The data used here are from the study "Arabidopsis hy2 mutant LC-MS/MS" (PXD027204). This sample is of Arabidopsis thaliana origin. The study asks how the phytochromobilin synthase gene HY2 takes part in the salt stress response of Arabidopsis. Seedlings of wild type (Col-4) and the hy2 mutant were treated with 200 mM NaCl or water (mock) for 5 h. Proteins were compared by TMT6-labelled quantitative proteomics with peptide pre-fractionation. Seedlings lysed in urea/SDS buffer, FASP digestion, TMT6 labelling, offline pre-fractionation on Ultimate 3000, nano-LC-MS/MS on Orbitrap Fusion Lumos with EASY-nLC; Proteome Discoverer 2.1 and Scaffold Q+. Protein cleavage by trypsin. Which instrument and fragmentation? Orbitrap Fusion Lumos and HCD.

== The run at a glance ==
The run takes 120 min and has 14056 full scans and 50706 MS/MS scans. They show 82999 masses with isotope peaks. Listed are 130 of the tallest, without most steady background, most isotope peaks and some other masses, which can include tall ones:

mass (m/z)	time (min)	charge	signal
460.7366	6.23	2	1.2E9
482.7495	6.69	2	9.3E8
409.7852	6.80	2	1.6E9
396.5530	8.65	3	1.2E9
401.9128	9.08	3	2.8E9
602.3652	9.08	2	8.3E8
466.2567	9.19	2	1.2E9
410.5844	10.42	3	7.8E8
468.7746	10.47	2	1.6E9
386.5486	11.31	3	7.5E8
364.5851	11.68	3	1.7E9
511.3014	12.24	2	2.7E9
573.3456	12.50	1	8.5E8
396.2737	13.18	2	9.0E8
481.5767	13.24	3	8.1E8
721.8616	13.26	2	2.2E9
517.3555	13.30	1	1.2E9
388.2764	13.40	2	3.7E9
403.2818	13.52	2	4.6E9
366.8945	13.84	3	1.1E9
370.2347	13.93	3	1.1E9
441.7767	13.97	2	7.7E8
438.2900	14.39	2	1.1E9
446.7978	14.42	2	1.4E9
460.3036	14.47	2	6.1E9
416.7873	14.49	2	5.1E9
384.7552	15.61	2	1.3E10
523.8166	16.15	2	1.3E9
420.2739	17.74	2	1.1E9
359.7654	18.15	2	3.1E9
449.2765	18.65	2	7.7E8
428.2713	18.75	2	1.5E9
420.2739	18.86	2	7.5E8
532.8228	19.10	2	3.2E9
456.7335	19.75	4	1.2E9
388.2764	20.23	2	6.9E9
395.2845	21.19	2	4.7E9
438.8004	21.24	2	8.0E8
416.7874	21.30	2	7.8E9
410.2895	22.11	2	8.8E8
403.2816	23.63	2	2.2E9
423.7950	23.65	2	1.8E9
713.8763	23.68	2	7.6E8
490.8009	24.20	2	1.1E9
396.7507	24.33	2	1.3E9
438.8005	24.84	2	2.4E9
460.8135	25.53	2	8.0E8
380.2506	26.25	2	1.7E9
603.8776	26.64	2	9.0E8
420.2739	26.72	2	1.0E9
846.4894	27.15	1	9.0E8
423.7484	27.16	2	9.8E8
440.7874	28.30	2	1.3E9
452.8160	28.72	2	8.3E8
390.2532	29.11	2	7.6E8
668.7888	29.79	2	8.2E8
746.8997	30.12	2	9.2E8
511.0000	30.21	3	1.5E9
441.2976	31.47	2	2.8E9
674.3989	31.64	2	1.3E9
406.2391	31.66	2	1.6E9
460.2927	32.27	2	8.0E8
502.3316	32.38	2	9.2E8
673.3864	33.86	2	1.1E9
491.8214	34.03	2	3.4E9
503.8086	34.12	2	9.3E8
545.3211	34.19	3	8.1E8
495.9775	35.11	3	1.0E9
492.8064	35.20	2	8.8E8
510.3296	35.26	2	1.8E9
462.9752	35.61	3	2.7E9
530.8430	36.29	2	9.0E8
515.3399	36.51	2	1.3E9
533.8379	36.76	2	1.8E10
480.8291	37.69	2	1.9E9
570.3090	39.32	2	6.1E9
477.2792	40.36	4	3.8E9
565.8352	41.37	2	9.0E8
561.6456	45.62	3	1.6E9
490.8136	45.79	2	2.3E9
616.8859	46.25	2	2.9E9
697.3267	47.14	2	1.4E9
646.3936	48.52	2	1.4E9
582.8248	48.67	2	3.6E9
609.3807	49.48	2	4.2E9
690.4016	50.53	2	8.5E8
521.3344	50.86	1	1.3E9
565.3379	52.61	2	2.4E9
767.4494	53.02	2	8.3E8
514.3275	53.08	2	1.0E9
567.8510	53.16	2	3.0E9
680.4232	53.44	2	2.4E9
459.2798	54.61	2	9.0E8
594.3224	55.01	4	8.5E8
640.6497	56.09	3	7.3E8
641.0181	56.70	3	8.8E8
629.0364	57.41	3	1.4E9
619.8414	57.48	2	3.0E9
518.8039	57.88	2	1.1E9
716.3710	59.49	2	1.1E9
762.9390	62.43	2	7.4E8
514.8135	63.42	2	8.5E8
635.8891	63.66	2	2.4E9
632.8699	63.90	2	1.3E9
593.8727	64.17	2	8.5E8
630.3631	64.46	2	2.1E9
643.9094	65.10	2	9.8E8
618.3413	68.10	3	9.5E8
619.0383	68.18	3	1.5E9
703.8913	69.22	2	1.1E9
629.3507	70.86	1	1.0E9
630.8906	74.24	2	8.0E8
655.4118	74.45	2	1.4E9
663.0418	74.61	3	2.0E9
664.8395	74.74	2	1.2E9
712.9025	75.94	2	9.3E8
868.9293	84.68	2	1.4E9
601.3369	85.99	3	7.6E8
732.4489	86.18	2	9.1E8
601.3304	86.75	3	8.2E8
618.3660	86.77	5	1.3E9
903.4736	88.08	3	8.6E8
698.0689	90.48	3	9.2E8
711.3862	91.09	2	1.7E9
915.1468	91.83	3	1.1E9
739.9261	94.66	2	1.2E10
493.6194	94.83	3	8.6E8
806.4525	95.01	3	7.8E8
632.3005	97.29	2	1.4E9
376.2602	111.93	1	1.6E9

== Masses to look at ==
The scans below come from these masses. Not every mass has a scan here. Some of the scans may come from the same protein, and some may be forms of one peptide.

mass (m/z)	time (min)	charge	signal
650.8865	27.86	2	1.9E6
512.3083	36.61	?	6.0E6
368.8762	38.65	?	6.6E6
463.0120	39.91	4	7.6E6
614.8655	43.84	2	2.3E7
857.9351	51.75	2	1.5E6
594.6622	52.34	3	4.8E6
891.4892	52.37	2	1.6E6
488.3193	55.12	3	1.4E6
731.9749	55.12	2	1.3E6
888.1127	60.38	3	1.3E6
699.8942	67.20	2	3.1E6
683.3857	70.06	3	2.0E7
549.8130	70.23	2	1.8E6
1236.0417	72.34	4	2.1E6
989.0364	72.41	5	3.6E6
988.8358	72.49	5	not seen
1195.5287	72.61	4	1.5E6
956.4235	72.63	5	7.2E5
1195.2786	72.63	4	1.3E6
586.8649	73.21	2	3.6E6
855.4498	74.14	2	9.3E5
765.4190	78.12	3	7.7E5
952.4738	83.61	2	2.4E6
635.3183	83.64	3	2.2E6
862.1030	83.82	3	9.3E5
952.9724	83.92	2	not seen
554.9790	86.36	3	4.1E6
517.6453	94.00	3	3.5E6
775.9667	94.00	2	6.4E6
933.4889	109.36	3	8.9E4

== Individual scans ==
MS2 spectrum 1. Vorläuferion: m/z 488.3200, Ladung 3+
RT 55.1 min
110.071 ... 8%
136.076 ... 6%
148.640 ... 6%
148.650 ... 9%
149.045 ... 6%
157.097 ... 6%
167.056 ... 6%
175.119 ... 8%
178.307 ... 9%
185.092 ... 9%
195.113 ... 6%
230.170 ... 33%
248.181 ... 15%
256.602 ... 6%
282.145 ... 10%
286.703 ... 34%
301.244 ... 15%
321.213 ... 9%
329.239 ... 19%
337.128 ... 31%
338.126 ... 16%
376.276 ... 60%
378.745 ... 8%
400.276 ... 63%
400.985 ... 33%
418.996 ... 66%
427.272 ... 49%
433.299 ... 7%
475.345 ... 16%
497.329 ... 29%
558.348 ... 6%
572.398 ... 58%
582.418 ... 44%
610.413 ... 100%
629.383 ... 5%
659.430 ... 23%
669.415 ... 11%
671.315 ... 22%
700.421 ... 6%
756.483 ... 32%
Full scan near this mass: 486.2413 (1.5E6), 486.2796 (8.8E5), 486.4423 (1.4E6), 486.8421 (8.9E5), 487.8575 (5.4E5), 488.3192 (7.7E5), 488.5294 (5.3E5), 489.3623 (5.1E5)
ID: [TMT6plex]-VAPIPPSPVK[TMT6plex]
Confidence: 99%
Alternatives: none in contention
Assignments: y1 376.28 | y2 475.35 | y3 572.40 | y3^2 286.70 | y4 659.43 | y5 756.48 | y5^2 378.75 | y6^2 427.27 | b1 329.24 | b2 400.28 | b3 497.33 | b4 610.41 | y4-H2O^2 321.21 | a1 301.24 | a4 582.42 | int. PS-CO 157.10 | int. PS 185.09 | int. PP 195.11 | int. PPS 282.15 | intact tag 230.17

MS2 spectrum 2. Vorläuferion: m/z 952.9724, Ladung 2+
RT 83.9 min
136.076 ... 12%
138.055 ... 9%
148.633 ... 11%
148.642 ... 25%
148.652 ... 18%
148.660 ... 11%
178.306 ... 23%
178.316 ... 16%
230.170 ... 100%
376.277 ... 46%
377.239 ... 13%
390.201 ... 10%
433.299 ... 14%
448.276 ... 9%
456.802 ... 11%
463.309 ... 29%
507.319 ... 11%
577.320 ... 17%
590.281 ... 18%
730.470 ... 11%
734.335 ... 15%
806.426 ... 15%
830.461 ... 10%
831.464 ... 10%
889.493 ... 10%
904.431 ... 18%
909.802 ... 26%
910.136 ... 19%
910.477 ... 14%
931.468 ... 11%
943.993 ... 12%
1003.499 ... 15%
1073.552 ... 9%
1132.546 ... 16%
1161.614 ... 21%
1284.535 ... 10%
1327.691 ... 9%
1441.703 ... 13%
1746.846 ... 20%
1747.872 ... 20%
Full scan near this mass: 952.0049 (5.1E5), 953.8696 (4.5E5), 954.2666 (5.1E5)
ID: [TMT6plex]-C[Carbamidomethyl]AEIC[Carbamidomethyl]YEELMK[TMT6plex] as its M+1 isotope
Confidence: 99%
Alternatives: none in contention
Assignments: y1 376.28 | y2 507.32 | b1 390.20 | b3 590.28 | b8 1284.54 | imm(Y) 136.08 | intact tag 230.17

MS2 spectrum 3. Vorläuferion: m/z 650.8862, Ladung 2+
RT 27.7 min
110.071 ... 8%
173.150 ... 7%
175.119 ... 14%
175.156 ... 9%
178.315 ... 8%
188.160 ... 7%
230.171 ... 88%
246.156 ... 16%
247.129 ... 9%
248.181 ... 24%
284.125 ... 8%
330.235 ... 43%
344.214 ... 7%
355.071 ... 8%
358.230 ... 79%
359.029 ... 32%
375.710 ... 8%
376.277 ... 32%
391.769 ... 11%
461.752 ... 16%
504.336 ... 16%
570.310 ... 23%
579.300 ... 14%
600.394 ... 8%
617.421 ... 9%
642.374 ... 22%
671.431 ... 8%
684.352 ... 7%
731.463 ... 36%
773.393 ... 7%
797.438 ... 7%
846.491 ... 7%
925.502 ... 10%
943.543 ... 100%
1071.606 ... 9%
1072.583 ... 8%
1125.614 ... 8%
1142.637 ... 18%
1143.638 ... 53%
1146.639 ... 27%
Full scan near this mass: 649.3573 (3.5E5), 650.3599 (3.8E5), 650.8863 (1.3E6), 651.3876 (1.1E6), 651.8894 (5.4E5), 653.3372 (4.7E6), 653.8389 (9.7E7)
ID: [TMT6plex]-QPDNLQK[TMT6plex]
Confidence: 99%
Alternatives: none in contention
Assignments: y1 376.28 | y2 504.34 | y3 617.42 | y4 731.46 | y5 846.49 | y6 943.54 | b1 358.23 | b3 570.31 | b4 684.35 | b5 797.44 | b6 925.50 | y3-NH3 600.39 | a1 330.24 | p-NH3^2 642.37 | intact tag 230.17

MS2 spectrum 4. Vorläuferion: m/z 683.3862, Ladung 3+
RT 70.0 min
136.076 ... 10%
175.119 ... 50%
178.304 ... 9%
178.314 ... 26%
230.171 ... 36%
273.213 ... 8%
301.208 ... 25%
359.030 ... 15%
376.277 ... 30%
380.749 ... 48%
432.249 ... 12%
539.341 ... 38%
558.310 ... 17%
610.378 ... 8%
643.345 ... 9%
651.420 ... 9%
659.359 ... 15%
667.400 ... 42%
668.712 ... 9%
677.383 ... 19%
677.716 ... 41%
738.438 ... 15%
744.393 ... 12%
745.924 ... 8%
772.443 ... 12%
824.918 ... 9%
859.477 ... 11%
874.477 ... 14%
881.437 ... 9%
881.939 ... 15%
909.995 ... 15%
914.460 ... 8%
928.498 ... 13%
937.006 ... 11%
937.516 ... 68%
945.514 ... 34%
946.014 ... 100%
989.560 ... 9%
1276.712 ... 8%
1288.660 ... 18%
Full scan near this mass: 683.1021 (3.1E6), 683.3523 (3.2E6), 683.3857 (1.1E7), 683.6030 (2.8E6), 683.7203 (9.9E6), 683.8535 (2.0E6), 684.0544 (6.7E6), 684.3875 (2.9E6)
ID: [TMT6plex]-AQETLSSLNDLK[TMT6plex]DR
Confidence: 99%
Alternatives: none in contention
Assignments: y1 175.12 | y4^2 380.75 | y6 989.56 | y9 1276.71 | y11^2 745.92 | y13^2 874.48 | b1 301.21 | b3 558.31 | b4 659.36 | b5 772.44 | b6 859.48 | b10 1288.66 | b13^2 937.52 | b7-H2O 928.50 | a1 273.21 | p-H2O^3 677.38 | p-NH3^3 677.72 | intact tag 230.17
Probably mixed in: [TMT6plex]-AMPNTLM[Oxidation]FRPADGNETAGAYK[TMT6plex] (4+), giving y1 376.28 | b2 432.25 | y2 539.34 | y3 610.38 | b4 643.35 | y4 667.40 | y5 738.44 | b5 744.39

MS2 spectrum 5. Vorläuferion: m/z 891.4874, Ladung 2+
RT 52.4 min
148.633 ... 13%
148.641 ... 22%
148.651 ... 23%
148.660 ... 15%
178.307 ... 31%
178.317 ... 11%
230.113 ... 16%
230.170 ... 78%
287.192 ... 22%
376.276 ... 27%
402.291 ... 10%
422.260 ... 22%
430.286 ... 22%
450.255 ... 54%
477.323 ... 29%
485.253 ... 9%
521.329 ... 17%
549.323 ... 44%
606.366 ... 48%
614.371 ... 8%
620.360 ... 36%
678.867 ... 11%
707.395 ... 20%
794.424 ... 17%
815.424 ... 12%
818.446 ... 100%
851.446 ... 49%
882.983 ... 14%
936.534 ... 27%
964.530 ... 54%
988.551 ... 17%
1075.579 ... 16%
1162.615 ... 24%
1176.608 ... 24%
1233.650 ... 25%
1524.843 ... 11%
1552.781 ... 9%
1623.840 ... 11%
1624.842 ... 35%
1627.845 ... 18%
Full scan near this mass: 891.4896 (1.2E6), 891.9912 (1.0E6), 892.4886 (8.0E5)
ID: [TMT6plex]-GYVASSGLPDETK[TMT6plex]
Confidence: 99%
Alternatives: none in contention
Assignments: y1 376.28 | y2 477.32 | y3 606.37 | y5 818.45 | y7 988.55 | y8 1075.58 | y9 1162.62 | y10 1233.65 | b1 287.19 | b2 450.26 | b3 549.32 | b4 620.36 | b5 707.40 | b6 794.42 | b7 851.45 | b8 964.53 | b10 1176.61 | a2 422.26 | a3 521.33 | a8 936.53 | intact tag 230.17

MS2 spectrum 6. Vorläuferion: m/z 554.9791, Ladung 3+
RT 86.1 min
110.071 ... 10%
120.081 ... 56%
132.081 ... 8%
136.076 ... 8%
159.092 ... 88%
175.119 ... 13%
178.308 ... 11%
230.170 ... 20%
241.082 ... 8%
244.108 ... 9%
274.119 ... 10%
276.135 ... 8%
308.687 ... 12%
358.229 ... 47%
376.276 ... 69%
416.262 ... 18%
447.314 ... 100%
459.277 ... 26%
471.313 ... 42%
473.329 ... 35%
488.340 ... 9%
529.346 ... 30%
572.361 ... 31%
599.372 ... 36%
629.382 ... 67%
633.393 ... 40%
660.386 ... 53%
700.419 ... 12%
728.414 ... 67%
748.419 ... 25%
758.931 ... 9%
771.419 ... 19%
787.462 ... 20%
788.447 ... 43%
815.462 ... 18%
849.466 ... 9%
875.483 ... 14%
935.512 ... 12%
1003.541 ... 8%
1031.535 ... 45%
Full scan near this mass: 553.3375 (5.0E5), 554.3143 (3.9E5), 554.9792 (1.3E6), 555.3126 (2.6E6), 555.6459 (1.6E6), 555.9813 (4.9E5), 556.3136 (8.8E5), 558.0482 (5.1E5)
ID: [TMT6plex]-QIQEFQMIQIR
Confidence: 99%
Alternatives: none in contention
Assignments: y1 175.12 | y3 416.26 | y4 529.35 | y5 660.39 | y6 788.45 | y7 935.51 | b1 358.23 | b2 471.31 | b3 599.37 | b4 728.41 | b5 875.48 | b6 1003.54 | y6-NH3 771.42 | a4 700.42 | imm(F) 120.08 | intact tag 230.17
Probably mixed in: [TMT6plex]-QTIGWTDWAK[TMT6plex] (3+), giving y1 376.28 | y2 447.31 | b2 459.28 | b3 572.36 | b4 629.38 | y3 633.39 | y4 748.42 | b5 815.46 | y5 849.47 | b7 1031.54

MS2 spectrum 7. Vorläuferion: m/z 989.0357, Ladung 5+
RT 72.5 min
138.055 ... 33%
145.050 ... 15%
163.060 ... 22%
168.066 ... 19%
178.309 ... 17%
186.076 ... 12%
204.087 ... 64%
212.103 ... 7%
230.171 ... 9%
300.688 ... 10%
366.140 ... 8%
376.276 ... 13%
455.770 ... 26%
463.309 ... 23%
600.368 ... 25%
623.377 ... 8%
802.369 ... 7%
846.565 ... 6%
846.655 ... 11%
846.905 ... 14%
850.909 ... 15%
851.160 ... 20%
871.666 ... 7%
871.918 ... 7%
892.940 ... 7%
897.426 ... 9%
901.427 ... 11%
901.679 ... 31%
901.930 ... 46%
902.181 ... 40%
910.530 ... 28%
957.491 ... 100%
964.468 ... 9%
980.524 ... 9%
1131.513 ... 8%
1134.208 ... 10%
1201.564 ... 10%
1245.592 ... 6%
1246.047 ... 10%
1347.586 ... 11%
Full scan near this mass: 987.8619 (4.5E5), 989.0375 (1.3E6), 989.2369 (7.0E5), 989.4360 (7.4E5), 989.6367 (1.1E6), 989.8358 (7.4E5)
ID: unknown

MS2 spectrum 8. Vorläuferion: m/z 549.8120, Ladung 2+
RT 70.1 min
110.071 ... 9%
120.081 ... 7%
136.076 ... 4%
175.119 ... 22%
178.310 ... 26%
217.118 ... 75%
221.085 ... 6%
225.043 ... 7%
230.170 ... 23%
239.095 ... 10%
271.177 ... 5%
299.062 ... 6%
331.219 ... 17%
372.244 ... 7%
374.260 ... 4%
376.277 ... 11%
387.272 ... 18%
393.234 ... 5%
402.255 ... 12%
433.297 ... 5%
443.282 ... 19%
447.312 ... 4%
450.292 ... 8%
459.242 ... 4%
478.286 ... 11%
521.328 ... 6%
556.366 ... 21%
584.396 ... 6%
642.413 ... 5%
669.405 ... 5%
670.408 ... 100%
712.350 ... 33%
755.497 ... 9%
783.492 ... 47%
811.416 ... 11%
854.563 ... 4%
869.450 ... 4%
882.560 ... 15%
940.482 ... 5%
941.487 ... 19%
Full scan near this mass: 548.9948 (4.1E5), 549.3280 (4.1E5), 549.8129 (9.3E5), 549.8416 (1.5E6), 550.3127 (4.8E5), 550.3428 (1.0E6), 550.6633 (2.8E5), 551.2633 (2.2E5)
ID: [TMT6plex]-YFGDVLR
Confidence: 90%
Alternatives: none in contention
Assignments: y1 175.12 | y3 387.27 | b1 393.23 | b4 712.35 | b5 811.42 | y2-NH3 271.18 | imm(F) 120.08 | imm(Y) 136.08 | intact tag 230.17

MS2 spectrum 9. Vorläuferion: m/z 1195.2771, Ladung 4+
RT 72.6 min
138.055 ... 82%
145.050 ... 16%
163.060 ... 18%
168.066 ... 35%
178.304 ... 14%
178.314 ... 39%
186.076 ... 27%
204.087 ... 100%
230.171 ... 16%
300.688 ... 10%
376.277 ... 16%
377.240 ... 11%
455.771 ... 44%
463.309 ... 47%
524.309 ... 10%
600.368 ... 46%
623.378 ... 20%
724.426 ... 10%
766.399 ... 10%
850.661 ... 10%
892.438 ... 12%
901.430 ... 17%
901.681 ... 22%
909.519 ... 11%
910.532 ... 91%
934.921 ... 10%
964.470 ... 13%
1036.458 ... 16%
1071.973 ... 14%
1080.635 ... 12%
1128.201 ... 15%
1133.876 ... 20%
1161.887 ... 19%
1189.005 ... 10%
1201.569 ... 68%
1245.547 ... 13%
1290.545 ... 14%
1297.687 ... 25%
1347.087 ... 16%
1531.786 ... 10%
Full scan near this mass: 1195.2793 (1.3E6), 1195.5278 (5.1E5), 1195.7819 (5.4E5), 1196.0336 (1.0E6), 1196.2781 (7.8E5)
ID: [TMT6plex]-FFVTN[Glycan:HexNAc2Hex6]ASC[Carbamidomethyl]C[Carbamidomethyl]GVGSHDAYGC[Carbamidomethyl]GLPNVHSK[TMT6plex]
Confidence: 90%
Alternatives: none in contention
Assignments: y1 376.28 | y2 463.31 | y3 600.37 | y3^2 300.69 | y6 910.53 | y6^2 455.77 | y8 1080.64 | y10 1297.69 | y12 1531.79 | y12^2 766.40 | y14^2 892.44 | y16^2 964.47 | b1 377.24 | b2 524.31 | b3 623.38 | b4 724.43 | b15^2 934.92 | b20^2 1189.01 | b21^2 1245.55 | b18-NH3^2 1071.97 | HexNAc fragment oxonium 138.06 | HexNAc-2H2O oxonium 168.07 | HexNAc-H2O oxonium 186.08 | HexNAc oxonium 204.09 | Y0^4 850.66 | Y1^4 901.43 | Y0^3 1133.88 | Y1^3 1201.57 | intact tag 230.17 | Y1^4+i 901.68

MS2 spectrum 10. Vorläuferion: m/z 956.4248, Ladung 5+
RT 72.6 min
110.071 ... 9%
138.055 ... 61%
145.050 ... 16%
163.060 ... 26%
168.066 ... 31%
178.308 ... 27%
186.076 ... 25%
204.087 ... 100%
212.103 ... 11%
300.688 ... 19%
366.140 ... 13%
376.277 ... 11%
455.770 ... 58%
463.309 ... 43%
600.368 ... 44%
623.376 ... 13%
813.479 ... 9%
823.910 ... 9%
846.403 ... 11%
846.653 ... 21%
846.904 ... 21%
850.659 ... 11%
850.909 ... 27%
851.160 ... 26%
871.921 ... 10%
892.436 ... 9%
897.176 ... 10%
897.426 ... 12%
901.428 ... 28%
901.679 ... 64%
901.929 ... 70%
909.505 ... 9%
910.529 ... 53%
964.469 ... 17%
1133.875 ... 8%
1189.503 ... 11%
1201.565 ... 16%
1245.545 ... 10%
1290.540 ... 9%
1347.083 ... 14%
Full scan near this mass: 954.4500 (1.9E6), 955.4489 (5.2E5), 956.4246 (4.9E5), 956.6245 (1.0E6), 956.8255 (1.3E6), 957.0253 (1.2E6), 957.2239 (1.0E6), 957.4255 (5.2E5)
ID: [TMT6plex]-FFVTN[Glycan:HexNAc2Hex6]ASC[Carbamidomethyl]C[Carbamidomethyl]GVGSHDAYGC[Carbamidomethyl]GLPNVHSK[TMT6plex]
Confidence: 90%
Alternatives: none in contention
Assignments: y1 376.28 | y2 463.31 | y3 600.37 | y3^2 300.69 | y5 813.48 | y6 910.53 | y6^2 455.77 | y13^2 823.91 | y14^2 892.44 | y16^2 964.47 | b3 623.38 | b6 909.51 | b21^2 1245.55 | HexNAc fragment oxonium 138.06 | HexNAc-2H2O oxonium 168.07 | HexNAc-H2O oxonium 186.08 | HexNAc oxonium 204.09 | HexHexNAc oxonium 366.14 | Y0^4 850.66 | Y1^4 901.43 | Y0^3 1133.88 | Y1^3 1201.57 | int. PN 212.10 | imm(H) 110.07 | Y0^4+i 850.91 | Y0^4+2i 851.16 | Y1^4+i 901.68 | Y1^4+2i 901.93

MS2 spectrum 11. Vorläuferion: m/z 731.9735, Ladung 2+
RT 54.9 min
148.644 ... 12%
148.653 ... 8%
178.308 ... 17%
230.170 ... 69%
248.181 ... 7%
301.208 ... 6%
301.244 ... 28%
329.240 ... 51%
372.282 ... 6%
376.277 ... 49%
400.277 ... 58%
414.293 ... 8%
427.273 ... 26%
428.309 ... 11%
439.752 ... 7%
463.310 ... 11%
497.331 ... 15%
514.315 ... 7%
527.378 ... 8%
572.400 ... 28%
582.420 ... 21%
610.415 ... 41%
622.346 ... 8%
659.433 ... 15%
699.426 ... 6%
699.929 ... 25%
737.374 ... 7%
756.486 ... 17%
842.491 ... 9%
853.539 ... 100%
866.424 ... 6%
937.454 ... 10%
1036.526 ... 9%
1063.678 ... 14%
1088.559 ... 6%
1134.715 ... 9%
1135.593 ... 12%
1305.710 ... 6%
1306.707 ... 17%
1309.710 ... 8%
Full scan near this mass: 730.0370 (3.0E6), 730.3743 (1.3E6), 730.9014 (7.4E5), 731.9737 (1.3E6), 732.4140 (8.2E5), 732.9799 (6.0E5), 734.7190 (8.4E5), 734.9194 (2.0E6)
Same neutral mass as scan 1, in a different charge state and at about the same time. Recurring here: scan 1's b2, b3, b4, y1, y3, y4, y5 and y6^2.
ID: [TMT6plex]-VAPIPPSPVK[TMT6plex]
Confidence: 99%
Alternatives: none in contention
Assignments: y1 376.28 | y3 572.40 | y4 659.43 | y5 756.49 | y6 853.54 | y6^2 427.27 | y8 1063.68 | y9 1134.72 | b1 329.24 | b2 400.28 | b3 497.33 | b4 610.42 | a1 301.24 | a2 372.28 | a4 582.42 | intact tag 230.17

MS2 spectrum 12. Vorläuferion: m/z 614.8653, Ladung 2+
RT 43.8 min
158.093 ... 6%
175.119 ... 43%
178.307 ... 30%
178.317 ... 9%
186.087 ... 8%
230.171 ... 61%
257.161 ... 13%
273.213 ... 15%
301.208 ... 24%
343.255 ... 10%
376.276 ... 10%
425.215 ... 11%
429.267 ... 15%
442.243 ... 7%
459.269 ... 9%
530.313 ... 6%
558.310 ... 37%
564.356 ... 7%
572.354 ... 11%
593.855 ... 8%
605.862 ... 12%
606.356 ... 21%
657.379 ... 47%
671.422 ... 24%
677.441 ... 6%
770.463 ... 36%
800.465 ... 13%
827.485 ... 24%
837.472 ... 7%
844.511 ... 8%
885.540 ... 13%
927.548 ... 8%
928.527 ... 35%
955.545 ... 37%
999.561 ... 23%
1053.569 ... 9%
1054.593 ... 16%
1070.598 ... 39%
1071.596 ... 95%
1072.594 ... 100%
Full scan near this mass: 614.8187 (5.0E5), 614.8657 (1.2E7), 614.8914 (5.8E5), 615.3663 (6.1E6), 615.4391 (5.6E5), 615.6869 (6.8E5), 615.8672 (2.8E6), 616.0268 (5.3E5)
ID: [TMT6plex]-AQEVLGQVR
Confidence: 99%
Alternatives: none in contention
Assignments: y1 175.12 | y4 459.27 | y5 572.35 | y6 671.42 | y7 800.47 | y8 928.53 | b1 301.21 | b2 429.27 | b3 558.31 | b4 657.38 | b5 770.46 | b6 827.49 | b7 955.55 | y1-NH3 158.09 | y2-NH3 257.16 | y4-NH3 442.24 | a1 273.21 | a3 530.31 | a7 927.55 | p-H2O^2 605.86 | p-NH3^2 606.36 | int. GQ 186.09 | intact tag 230.17

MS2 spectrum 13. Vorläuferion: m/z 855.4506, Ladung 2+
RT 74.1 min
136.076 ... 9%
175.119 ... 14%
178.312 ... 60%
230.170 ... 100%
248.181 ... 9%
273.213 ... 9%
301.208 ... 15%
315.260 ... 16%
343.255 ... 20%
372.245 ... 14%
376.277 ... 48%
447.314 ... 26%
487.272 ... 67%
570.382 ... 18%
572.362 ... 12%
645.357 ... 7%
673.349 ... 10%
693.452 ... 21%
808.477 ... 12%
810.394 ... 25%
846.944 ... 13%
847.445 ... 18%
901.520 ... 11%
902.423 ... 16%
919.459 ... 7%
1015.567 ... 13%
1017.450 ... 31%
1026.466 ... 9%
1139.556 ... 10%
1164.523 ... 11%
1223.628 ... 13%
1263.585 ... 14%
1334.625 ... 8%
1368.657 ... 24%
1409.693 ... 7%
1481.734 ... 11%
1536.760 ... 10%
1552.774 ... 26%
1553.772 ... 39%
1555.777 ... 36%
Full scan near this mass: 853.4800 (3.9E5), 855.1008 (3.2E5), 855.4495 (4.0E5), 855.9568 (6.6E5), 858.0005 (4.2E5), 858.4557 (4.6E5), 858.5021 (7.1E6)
ID: [TMT6plex]-AAN[Deamidated]WNDDFVAK[TMT6plex]
Confidence: 99%
Alternatives: none in contention
Assignments: y1 376.28 | y2 447.31 | y4 693.45 | y5 808.48 | y8 1223.63 | y10 1409.69 | b1 301.21 | b2 372.25 | b3 487.27 | b4 673.35 | b6 902.42 | b7 1017.45 | b8 1164.52 | b9 1263.59 | b10 1334.63 | a1 273.21 | a4 645.36 | p-NH3^2 846.94 | intact tag 230.17 | p-NH3^2+i 847.45

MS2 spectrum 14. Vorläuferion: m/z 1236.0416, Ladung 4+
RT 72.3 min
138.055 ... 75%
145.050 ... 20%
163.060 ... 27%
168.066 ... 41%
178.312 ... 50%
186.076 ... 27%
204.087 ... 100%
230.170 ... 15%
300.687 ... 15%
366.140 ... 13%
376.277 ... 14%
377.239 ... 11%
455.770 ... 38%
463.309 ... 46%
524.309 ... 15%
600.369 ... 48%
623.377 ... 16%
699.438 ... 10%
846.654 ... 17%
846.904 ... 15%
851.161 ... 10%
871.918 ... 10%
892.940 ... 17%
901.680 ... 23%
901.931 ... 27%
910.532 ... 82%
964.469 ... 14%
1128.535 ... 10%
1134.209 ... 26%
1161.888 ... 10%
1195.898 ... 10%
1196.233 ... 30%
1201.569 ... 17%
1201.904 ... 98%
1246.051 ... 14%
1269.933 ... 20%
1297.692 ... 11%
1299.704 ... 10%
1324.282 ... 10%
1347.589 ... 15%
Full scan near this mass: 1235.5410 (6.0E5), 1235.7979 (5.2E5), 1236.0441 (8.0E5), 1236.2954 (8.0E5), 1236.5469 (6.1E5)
ID: not identified

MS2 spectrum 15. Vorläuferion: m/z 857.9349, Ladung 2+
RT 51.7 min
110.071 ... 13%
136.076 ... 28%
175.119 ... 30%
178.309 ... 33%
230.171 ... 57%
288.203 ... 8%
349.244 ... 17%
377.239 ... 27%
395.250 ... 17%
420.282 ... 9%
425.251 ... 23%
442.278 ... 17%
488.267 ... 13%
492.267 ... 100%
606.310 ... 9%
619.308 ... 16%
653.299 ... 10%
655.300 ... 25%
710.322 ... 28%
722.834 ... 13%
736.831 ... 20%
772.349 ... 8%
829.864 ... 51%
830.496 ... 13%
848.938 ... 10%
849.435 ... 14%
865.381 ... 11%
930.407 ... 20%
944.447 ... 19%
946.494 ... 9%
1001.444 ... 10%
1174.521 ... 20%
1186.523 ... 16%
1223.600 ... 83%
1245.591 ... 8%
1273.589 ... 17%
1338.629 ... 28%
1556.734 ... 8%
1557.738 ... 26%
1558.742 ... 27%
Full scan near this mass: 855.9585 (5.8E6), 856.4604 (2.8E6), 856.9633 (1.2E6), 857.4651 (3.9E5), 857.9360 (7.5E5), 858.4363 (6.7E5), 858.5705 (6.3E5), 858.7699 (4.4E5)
ID: [TMT6plex]-FN[Deamidated]NYSSSSGVPVAR
Confidence: 99%
Alternatives: none in contention
Assignments: y1 175.12 | y4 442.28 | y10 946.49 | y12 1223.60 | y13 1338.63 | b1 377.24 | b2 492.27 | b3 606.31 | b9 1174.52 | b10 1273.59 | y4-NH3 425.25 | a1 349.24 | a10 1245.59 | imm(Y) 136.08 | intact tag 230.17

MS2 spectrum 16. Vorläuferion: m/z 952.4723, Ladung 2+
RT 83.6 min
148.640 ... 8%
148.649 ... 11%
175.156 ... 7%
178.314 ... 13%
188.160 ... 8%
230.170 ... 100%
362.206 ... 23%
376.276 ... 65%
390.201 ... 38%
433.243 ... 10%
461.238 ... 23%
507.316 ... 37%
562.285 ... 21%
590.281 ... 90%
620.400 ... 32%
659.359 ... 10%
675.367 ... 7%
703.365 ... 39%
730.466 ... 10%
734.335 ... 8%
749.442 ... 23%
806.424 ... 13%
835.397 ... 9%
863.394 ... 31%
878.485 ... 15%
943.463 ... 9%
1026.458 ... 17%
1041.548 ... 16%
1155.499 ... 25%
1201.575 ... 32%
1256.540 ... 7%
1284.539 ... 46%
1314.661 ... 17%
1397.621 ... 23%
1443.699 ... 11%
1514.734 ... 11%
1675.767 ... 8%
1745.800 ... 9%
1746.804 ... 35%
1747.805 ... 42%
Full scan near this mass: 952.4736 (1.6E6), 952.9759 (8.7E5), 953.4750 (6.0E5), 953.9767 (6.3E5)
ID: [TMT6plex]-C[Carbamidomethyl]AEIC[Carbamidomethyl]YEELMK[TMT6plex]
Confidence: 99%
Alternatives: none in contention
Assignments: y1 376.28 | y2 507.32 | y3 620.40 | y4 749.44 | y5 878.49 | y6 1041.55 | y7 1201.58 | y8 1314.66 | y9 1443.70 | y10 1514.73 | b1 390.20 | b2 461.24 | b3 590.28 | b4 703.37 | b5 863.39 | b6 1026.46 | b7 1155.50 | b8 1284.54 | b9 1397.62 | a1 362.21 | a2 433.24 | a3 562.29 | a4 675.37 | a5 835.40 | a8 1256.54 | p-H2O^2 943.46 | intact tag 230.17

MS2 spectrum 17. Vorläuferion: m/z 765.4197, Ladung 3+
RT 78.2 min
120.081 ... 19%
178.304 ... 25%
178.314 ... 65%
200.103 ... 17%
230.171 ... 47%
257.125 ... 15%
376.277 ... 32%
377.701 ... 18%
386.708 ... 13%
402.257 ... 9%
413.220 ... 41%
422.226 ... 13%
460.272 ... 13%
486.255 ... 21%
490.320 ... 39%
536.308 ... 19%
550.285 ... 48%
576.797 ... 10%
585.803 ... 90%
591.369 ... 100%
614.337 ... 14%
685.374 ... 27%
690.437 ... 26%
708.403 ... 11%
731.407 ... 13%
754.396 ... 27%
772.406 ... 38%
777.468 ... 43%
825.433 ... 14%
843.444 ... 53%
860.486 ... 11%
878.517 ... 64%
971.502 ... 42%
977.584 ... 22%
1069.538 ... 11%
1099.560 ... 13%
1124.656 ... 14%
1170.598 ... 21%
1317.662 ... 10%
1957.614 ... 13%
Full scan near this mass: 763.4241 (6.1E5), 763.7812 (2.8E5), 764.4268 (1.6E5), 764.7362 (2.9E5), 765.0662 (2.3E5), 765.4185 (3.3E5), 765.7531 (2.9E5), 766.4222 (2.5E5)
ID: [TMT6plex]-PTADASAQQAFVTSVTNK[TMT6plex]
Confidence: 99%
Alternatives: none in contention
Assignments: y1 376.28 | y2 490.32 | y3 591.37 | y4 690.44 | y5 777.47 | y6 878.52 | y7 977.58 | y8 1124.66 | b4 614.34 | b5 685.37 | b6 772.41 | b7 843.44 | b8 971.50 | b9 1099.56 | b10 1170.60 | b11 1317.66 | b6-H2O 754.40 | b7-H2O 825.43 | int. AQ 200.10 | int. QQ 257.13 | imm(F) 120.08 | intact tag 230.17

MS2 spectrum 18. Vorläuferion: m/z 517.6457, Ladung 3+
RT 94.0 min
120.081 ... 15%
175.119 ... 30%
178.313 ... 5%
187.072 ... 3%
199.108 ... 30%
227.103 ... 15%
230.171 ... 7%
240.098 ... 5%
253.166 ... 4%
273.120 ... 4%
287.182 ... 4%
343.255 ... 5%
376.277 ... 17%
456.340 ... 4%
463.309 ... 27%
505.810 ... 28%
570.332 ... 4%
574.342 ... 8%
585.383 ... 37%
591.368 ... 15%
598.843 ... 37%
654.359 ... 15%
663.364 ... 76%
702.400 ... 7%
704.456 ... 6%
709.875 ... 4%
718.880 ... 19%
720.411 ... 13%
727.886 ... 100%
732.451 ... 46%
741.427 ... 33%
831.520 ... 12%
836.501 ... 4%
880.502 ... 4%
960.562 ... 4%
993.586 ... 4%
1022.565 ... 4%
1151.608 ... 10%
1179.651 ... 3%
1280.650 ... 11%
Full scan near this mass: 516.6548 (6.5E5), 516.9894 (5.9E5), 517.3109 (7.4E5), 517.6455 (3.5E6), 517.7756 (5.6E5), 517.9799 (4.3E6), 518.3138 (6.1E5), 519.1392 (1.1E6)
ID: [TMT6plex]-ILEFVEQSK[TMT6plex]
Confidence: 99%
Alternatives: none in contention
Assignments: y1 376.28 | y2 463.31 | y3 591.37 | y4 720.41 | b1 343.26 | b2 456.34 | b3 585.38 | b4 732.45 | b5 831.52 | b6 960.56 | y3-NH3 574.34 | y3-H2O^2 287.18 | y4-H2O 702.40 | a4 704.46 | imm(F) 120.08 | intact tag 230.17

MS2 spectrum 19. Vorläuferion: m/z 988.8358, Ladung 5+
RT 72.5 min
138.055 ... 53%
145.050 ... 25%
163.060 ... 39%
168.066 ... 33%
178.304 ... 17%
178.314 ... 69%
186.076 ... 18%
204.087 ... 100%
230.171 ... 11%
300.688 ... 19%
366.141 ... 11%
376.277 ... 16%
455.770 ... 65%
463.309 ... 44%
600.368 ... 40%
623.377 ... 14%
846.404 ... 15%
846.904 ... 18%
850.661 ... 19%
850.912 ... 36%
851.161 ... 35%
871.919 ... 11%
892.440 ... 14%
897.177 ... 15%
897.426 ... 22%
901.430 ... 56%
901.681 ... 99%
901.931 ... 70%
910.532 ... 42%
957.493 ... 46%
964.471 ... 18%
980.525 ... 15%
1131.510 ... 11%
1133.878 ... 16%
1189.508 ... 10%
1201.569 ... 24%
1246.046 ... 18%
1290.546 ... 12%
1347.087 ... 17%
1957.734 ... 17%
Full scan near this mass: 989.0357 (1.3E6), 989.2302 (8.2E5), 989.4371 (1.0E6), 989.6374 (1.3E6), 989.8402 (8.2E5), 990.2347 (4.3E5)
ID: [TMT6plex]-FFVTN[Glycan:HexNAc2Hex7]ASC[Carbamidomethyl]C[Carbamidomethyl]GVGSHDAYGC[Carbamidomethyl]GLPNVHSK[TMT6plex]
Confidence: 90%
Alternatives: none in contention
Assignments: y1 376.28 | y2 463.31 | y3 600.37 | y3^2 300.69 | y6 910.53 | y6^2 455.77 | y14^2 892.44 | y16^2 964.47 | b3 623.38 | HexNAc fragment oxonium 138.06 | HexNAc-2H2O oxonium 168.07 | HexNAc-H2O oxonium 186.08 | HexNAc oxonium 204.09 | HexHexNAc oxonium 366.14 | Y0^4 850.66 | Y1^4 901.43 | Y0^3 1133.88 | Y1^3 1201.57 | intact tag 230.17 | Y0^4+i 850.91 | Y0^4+2i 851.16 | Y1^4+i 901.68 | Y1^4+2i 901.93

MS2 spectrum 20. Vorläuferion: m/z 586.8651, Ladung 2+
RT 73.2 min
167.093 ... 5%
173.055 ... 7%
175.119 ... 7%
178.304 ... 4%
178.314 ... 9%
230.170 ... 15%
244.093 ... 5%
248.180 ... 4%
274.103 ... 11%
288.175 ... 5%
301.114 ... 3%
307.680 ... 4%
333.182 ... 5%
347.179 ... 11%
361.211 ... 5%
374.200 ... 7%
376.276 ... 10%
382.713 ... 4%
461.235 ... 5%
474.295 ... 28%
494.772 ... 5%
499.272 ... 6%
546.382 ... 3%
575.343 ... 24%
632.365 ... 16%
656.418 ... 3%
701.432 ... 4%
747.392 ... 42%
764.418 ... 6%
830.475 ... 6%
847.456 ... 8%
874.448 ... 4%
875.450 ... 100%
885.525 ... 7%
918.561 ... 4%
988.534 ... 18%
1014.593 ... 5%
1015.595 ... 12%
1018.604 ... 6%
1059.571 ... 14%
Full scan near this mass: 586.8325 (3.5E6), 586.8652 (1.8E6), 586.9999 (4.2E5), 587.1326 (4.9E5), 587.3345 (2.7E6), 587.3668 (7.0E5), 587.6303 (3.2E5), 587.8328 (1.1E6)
ID: [TMT6plex]-LEAISAAIR
Confidence: 90%
Alternatives: none in contention
Assignments: y1 175.12 | y7 701.43 | y8 830.48 | b4 656.42 | b7 885.53 | intact tag 230.17

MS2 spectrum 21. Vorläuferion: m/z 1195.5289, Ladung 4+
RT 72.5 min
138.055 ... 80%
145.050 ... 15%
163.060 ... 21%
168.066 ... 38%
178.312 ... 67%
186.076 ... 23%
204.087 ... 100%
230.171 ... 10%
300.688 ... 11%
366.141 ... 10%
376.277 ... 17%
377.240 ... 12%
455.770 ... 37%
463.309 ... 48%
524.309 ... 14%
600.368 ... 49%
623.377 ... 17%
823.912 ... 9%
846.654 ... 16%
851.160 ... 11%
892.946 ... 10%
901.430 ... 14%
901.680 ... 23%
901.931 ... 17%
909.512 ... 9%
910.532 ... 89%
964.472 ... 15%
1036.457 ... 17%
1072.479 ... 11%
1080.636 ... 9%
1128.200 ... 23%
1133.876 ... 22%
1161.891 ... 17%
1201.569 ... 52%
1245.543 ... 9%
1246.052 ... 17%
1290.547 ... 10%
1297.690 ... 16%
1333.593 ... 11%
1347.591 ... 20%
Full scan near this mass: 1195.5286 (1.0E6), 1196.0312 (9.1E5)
ID: [TMT6plex]-FFVTN[Glycan:HexNAc2Hex6]ASC[Carbamidomethyl]C[Carbamidomethyl]GVGSHDAYGC[Carbamidomethyl]GLPNVHSK[TMT6plex] as its M+1 isotope
Confidence: 90%
Alternatives: none in contention
Assignments: y1 376.28 | y2 463.31 | y3 600.37 | y3^2 300.69 | y6 910.53 | y6^2 455.77 | y8 1080.64 | y10 1297.69 | y13^2 823.91 | y16^2 964.47 | y21^2 1246.05 | b1 377.24 | b2 524.31 | b3 623.38 | b6 909.51 | b21^2 1245.54 | HexNAc fragment oxonium 138.06 | HexNAc-2H2O oxonium 168.07 | HexNAc-H2O oxonium 186.08 | HexNAc oxonium 204.09 | HexHexNAc oxonium 366.14 | Y1^4 901.43 | Y0^3 1133.88 | Y1^3 1201.57 | intact tag 230.17 | Y1^4+i 901.68 | Y1^4+2i 901.93

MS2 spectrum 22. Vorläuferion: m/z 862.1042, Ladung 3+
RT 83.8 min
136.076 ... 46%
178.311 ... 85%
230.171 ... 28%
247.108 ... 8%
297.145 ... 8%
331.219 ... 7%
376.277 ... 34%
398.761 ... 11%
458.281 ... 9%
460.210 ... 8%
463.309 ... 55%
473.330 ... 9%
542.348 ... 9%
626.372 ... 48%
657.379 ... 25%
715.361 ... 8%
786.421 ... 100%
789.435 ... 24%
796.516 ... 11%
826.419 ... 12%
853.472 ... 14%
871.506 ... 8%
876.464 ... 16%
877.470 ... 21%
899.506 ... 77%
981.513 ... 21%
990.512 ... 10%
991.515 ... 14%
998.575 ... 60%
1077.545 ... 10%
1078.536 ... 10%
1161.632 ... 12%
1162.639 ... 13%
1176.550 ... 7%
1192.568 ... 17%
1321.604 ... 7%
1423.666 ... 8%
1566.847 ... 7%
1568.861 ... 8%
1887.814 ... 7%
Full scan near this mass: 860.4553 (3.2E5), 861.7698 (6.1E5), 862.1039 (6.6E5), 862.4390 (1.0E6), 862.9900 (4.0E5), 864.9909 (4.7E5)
ID: [TMT6plex]-VNVDEIVYTEN[Deamidated]SNSYYSK[TMT6plex] as its M+1 isotope
Confidence: 90%
Alternatives: none in contention
Assignments: y1 376.28 | y2 463.31 | y3 626.37 | y4 789.44 | y5 876.46 | y6 990.51 | y7 1077.55 | y8 1192.57 | y9 1321.60 | b3 542.35 | b4 657.38 | b5 786.42 | b6 899.51 | b7 998.58 | b8 1161.63 | a6 871.51 | imm(Y) 136.08 | intact tag 230.17 | y5+i 877.47 | y6+i 991.52 | b8+i 1162.64

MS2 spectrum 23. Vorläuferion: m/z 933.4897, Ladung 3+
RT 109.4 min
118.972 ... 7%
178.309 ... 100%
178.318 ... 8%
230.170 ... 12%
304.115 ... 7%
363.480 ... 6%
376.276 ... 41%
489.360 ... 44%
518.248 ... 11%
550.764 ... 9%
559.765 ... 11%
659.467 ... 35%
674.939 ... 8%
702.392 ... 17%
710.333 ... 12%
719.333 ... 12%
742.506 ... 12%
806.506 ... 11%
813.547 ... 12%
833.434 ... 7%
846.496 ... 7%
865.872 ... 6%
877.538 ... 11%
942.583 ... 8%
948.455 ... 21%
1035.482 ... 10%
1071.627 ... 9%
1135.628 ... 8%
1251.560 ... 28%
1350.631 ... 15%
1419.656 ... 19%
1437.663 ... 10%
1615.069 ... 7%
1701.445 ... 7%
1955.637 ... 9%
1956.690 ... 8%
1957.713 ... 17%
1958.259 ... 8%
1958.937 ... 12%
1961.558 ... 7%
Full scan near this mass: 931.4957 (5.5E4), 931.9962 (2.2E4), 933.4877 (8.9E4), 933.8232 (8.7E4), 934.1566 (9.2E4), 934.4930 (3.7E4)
ID: [TMT6plex]-LTEEMDSTDVSLLEEAM[Oxidation]GIIK[TMT6plex]
Confidence: 99%
Alternatives: none in contention
Assignments: y1 376.28 | y2 489.36 | y4 659.47 | y5 806.51 | y6 877.54 | y8 1135.63 | b4 702.39 | b5 833.43 | b6 948.46 | b7 1035.48 | b9 1251.56 | b10 1350.63 | b11 1437.66 | y5-CH4SO 742.51 | y7-CH4SO 942.58 | y8-CH4SO 1071.63 | b11-H2O 1419.66 | int. DST 304.12 | intact tag 230.17

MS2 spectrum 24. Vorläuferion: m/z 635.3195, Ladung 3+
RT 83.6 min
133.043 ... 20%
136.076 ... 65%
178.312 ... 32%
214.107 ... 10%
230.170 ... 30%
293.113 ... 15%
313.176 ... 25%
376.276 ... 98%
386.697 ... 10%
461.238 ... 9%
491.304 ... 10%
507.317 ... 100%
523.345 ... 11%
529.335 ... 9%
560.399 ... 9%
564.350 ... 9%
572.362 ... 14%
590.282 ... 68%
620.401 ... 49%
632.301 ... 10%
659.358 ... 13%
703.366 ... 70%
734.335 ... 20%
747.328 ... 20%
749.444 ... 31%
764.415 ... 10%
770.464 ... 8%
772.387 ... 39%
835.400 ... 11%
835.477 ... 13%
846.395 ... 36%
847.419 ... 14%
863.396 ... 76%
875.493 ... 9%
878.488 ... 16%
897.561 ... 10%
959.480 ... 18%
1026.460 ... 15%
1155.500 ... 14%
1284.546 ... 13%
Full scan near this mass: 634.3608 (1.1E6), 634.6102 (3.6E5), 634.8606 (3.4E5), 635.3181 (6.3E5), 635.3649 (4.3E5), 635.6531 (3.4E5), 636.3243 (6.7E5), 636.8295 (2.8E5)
The same neutral mass as scan 16, in a different charge state and at about the same time. Recurring here: that scan's b6, b7, b8, y1, y2, y3, y4 and y5.
ID: [TMT6plex]-C[Carbamidomethyl]AEIC[Carbamidomethyl]YEELMK[TMT6plex]
Confidence: 99%
Alternatives: none in contention
Assignments: y1 376.28 | y2 507.32 | y3 620.40 | y4 749.44 | y5 878.49 | b2 461.24 | b3 590.28 | b4 703.37 | b5 863.40 | b6 1026.46 | b7 1155.50 | b8 1284.55 | a5 835.40 | int. YE 293.11 | imm(C(cam)) 133.04 | imm(Y) 136.08 | intact tag 230.17

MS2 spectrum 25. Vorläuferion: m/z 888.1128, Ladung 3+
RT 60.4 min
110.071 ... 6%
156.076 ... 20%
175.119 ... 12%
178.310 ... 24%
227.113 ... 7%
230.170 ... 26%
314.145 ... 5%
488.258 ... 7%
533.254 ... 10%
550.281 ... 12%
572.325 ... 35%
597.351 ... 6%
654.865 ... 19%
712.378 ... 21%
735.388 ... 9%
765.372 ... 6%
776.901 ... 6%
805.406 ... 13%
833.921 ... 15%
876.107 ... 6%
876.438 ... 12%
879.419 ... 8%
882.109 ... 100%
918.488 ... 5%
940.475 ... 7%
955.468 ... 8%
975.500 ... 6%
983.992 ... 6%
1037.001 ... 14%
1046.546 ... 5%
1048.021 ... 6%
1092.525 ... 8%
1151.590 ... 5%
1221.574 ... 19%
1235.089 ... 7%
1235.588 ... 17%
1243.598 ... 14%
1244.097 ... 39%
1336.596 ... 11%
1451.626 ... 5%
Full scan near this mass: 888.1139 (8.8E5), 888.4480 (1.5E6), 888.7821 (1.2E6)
ID: no reliable match

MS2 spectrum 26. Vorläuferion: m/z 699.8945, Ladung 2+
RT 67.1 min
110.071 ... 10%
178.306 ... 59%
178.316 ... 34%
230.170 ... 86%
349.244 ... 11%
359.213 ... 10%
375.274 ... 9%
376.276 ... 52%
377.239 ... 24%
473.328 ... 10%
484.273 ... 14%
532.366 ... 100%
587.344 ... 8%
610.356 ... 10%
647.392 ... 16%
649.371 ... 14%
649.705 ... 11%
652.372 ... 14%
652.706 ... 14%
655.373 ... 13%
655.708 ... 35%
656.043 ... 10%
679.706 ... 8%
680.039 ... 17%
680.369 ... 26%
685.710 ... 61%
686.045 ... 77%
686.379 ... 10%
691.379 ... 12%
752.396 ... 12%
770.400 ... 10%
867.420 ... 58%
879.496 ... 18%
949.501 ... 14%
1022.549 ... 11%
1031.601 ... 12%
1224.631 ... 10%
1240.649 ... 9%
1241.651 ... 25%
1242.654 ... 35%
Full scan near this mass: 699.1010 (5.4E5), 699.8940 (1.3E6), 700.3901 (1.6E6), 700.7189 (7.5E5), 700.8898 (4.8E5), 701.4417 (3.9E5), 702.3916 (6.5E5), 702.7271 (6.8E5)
ID: none found

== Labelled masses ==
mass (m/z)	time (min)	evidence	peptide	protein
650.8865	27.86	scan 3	[TMT6plex]-QPDNLQK[TMT6plex]	LSG1-2
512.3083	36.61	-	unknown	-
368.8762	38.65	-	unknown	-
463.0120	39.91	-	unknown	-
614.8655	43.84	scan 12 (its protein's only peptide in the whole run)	[TMT6plex]-AQEVLGQVR	Srp40 C-terminal domain-containing protein (A0A178UMD7) (rests on one peptide)
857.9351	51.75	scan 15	[TMT6plex]-FN[Deamidated]NYSSSSGVPVAR	hypothetical protein (A0A7G2FDU6)
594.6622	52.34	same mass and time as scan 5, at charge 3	[TMT6plex]-GYVASSGLPDETK[TMT6plex]	LSG1-2
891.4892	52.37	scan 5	[TMT6plex]-GYVASSGLPDETK[TMT6plex]	LSG1-2
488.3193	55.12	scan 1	[TMT6plex]-VAPIPPSPVK[TMT6plex]	Gb|AAD14519.1 (Q9LXC6)
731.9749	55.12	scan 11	[TMT6plex]-VAPIPPSPVK[TMT6plex]	Gb|AAD14519.1 (Q9LXC6)
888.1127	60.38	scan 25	unknown	-
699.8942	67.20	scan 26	unknown	-
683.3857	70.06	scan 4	[TMT6plex]-AQETLSSLNDLK[TMT6plex]DR	hypothetical protein (A0A7G2FDU6)
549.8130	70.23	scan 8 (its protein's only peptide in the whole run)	[TMT6plex]-YFGDVLR	IMB4 (rests on one peptide)
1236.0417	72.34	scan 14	unknown	-
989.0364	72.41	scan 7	unknown	-
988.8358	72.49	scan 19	[TMT6plex]-FFVTN[Glycan:HexNAc2Hex7]ASC[Carbamidomethyl]C[Carbamidomethyl]GVGSHDAYGC[Carbamidomethyl]GLPNVHSK[TMT6plex]	GLL22
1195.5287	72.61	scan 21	[TMT6plex]-FFVTN[Glycan:HexNAc2Hex6]ASC[Carbamidomethyl]C[Carbamidomethyl]GVGSHDAYGC[Carbamidomethyl]GLPNVHSK[TMT6plex] as its M+1 isotope	GLL22
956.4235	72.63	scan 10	[TMT6plex]-FFVTN[Glycan:HexNAc2Hex6]ASC[Carbamidomethyl]C[Carbamidomethyl]GVGSHDAYGC[Carbamidomethyl]GLPNVHSK[TMT6plex]	GLL22
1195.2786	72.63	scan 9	[TMT6plex]-FFVTN[Glycan:HexNAc2Hex6]ASC[Carbamidomethyl]C[Carbamidomethyl]GVGSHDAYGC[Carbamidomethyl]GLPNVHSK[TMT6plex]	GLL22
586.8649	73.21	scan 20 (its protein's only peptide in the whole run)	[TMT6plex]-LEAISAAIR	APT5 (rests on one peptide)
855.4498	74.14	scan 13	[TMT6plex]-AAN[Deamidated]WNDDFVAK[TMT6plex]	GLL22
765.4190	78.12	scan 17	[TMT6plex]-PTADASAQQAFVTSVTNK[TMT6plex]	GLL22
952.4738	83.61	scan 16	[TMT6plex]-C[Carbamidomethyl]AEIC[Carbamidomethyl]YEELMK[TMT6plex]	hypothetical protein (A0A7G2FDU6)
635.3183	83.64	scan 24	[TMT6plex]-C[Carbamidomethyl]AEIC[Carbamidomethyl]YEELMK[TMT6plex]	hypothetical protein (A0A7G2FDU6)
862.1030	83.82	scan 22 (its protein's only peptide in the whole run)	[TMT6plex]-VNVDEIVYTEN[Deamidated]SNSYYSK[TMT6plex] as its M+1 isotope	Srp40 C-terminal domain-containing protein (A0A178UMD7) (rests on one peptide)
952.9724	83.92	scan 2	[TMT6plex]-C[Carbamidomethyl]AEIC[Carbamidomethyl]YEELMK[TMT6plex] as its M+1 isotope	hypothetical protein (A0A7G2FDU6)
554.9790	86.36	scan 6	[TMT6plex]-QIQEFQMIQIR	Gb|AAD14519.1 (Q9LXC6)
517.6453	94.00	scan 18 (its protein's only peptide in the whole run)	[TMT6plex]-ILEFVEQSK[TMT6plex]	At4g35850 (rests on one peptide)
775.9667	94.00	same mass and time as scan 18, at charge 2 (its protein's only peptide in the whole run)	[TMT6plex]-ILEFVEQSK[TMT6plex]	At4g35850 (rests on one peptide)
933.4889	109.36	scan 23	[TMT6plex]-LTEEMDSTDVSLLEEAM[Oxidation]GIIK[TMT6plex]	hypothetical protein (A0A7G2FDU6)

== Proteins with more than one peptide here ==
- Scans 1, 6 and 11: 2 peptides of Gb|AAD14519.1 (At5g09620, Q9LXC6). These scans cover residues 196-205 and 242-252 of its 531 residues.
- Scans 2, 4, 15, 16, 23 and 24: 4 peptides of hypothetical protein (AT9943_LOCUS20588, A0A7G2FDU6). These scans cover residues 130-143, 163-183, 524-537 and 745-755 of its 843 residues.
- Scans 3 and 5: 2 peptides of GTPase LSG1-2 (LSG1-2, Q9SJF1). These scans cover residues 253-259 and 440-452 of its 589 residues.
- Scans 9, 10, 13, 17, 19 and 21: 3 peptides of GDSL esterase/lipase 22 (GLL22, Q1H583). These scans cover residues 141-151, 171-188 and 284-310 of its 391 residues.
- Scans 12 and 22: 2 peptides of Srp40 C-terminal domain-containing protein (At5g57120, A0A178UMD7). These scans cover residues 257-274 and 285-293 of its 330 residues.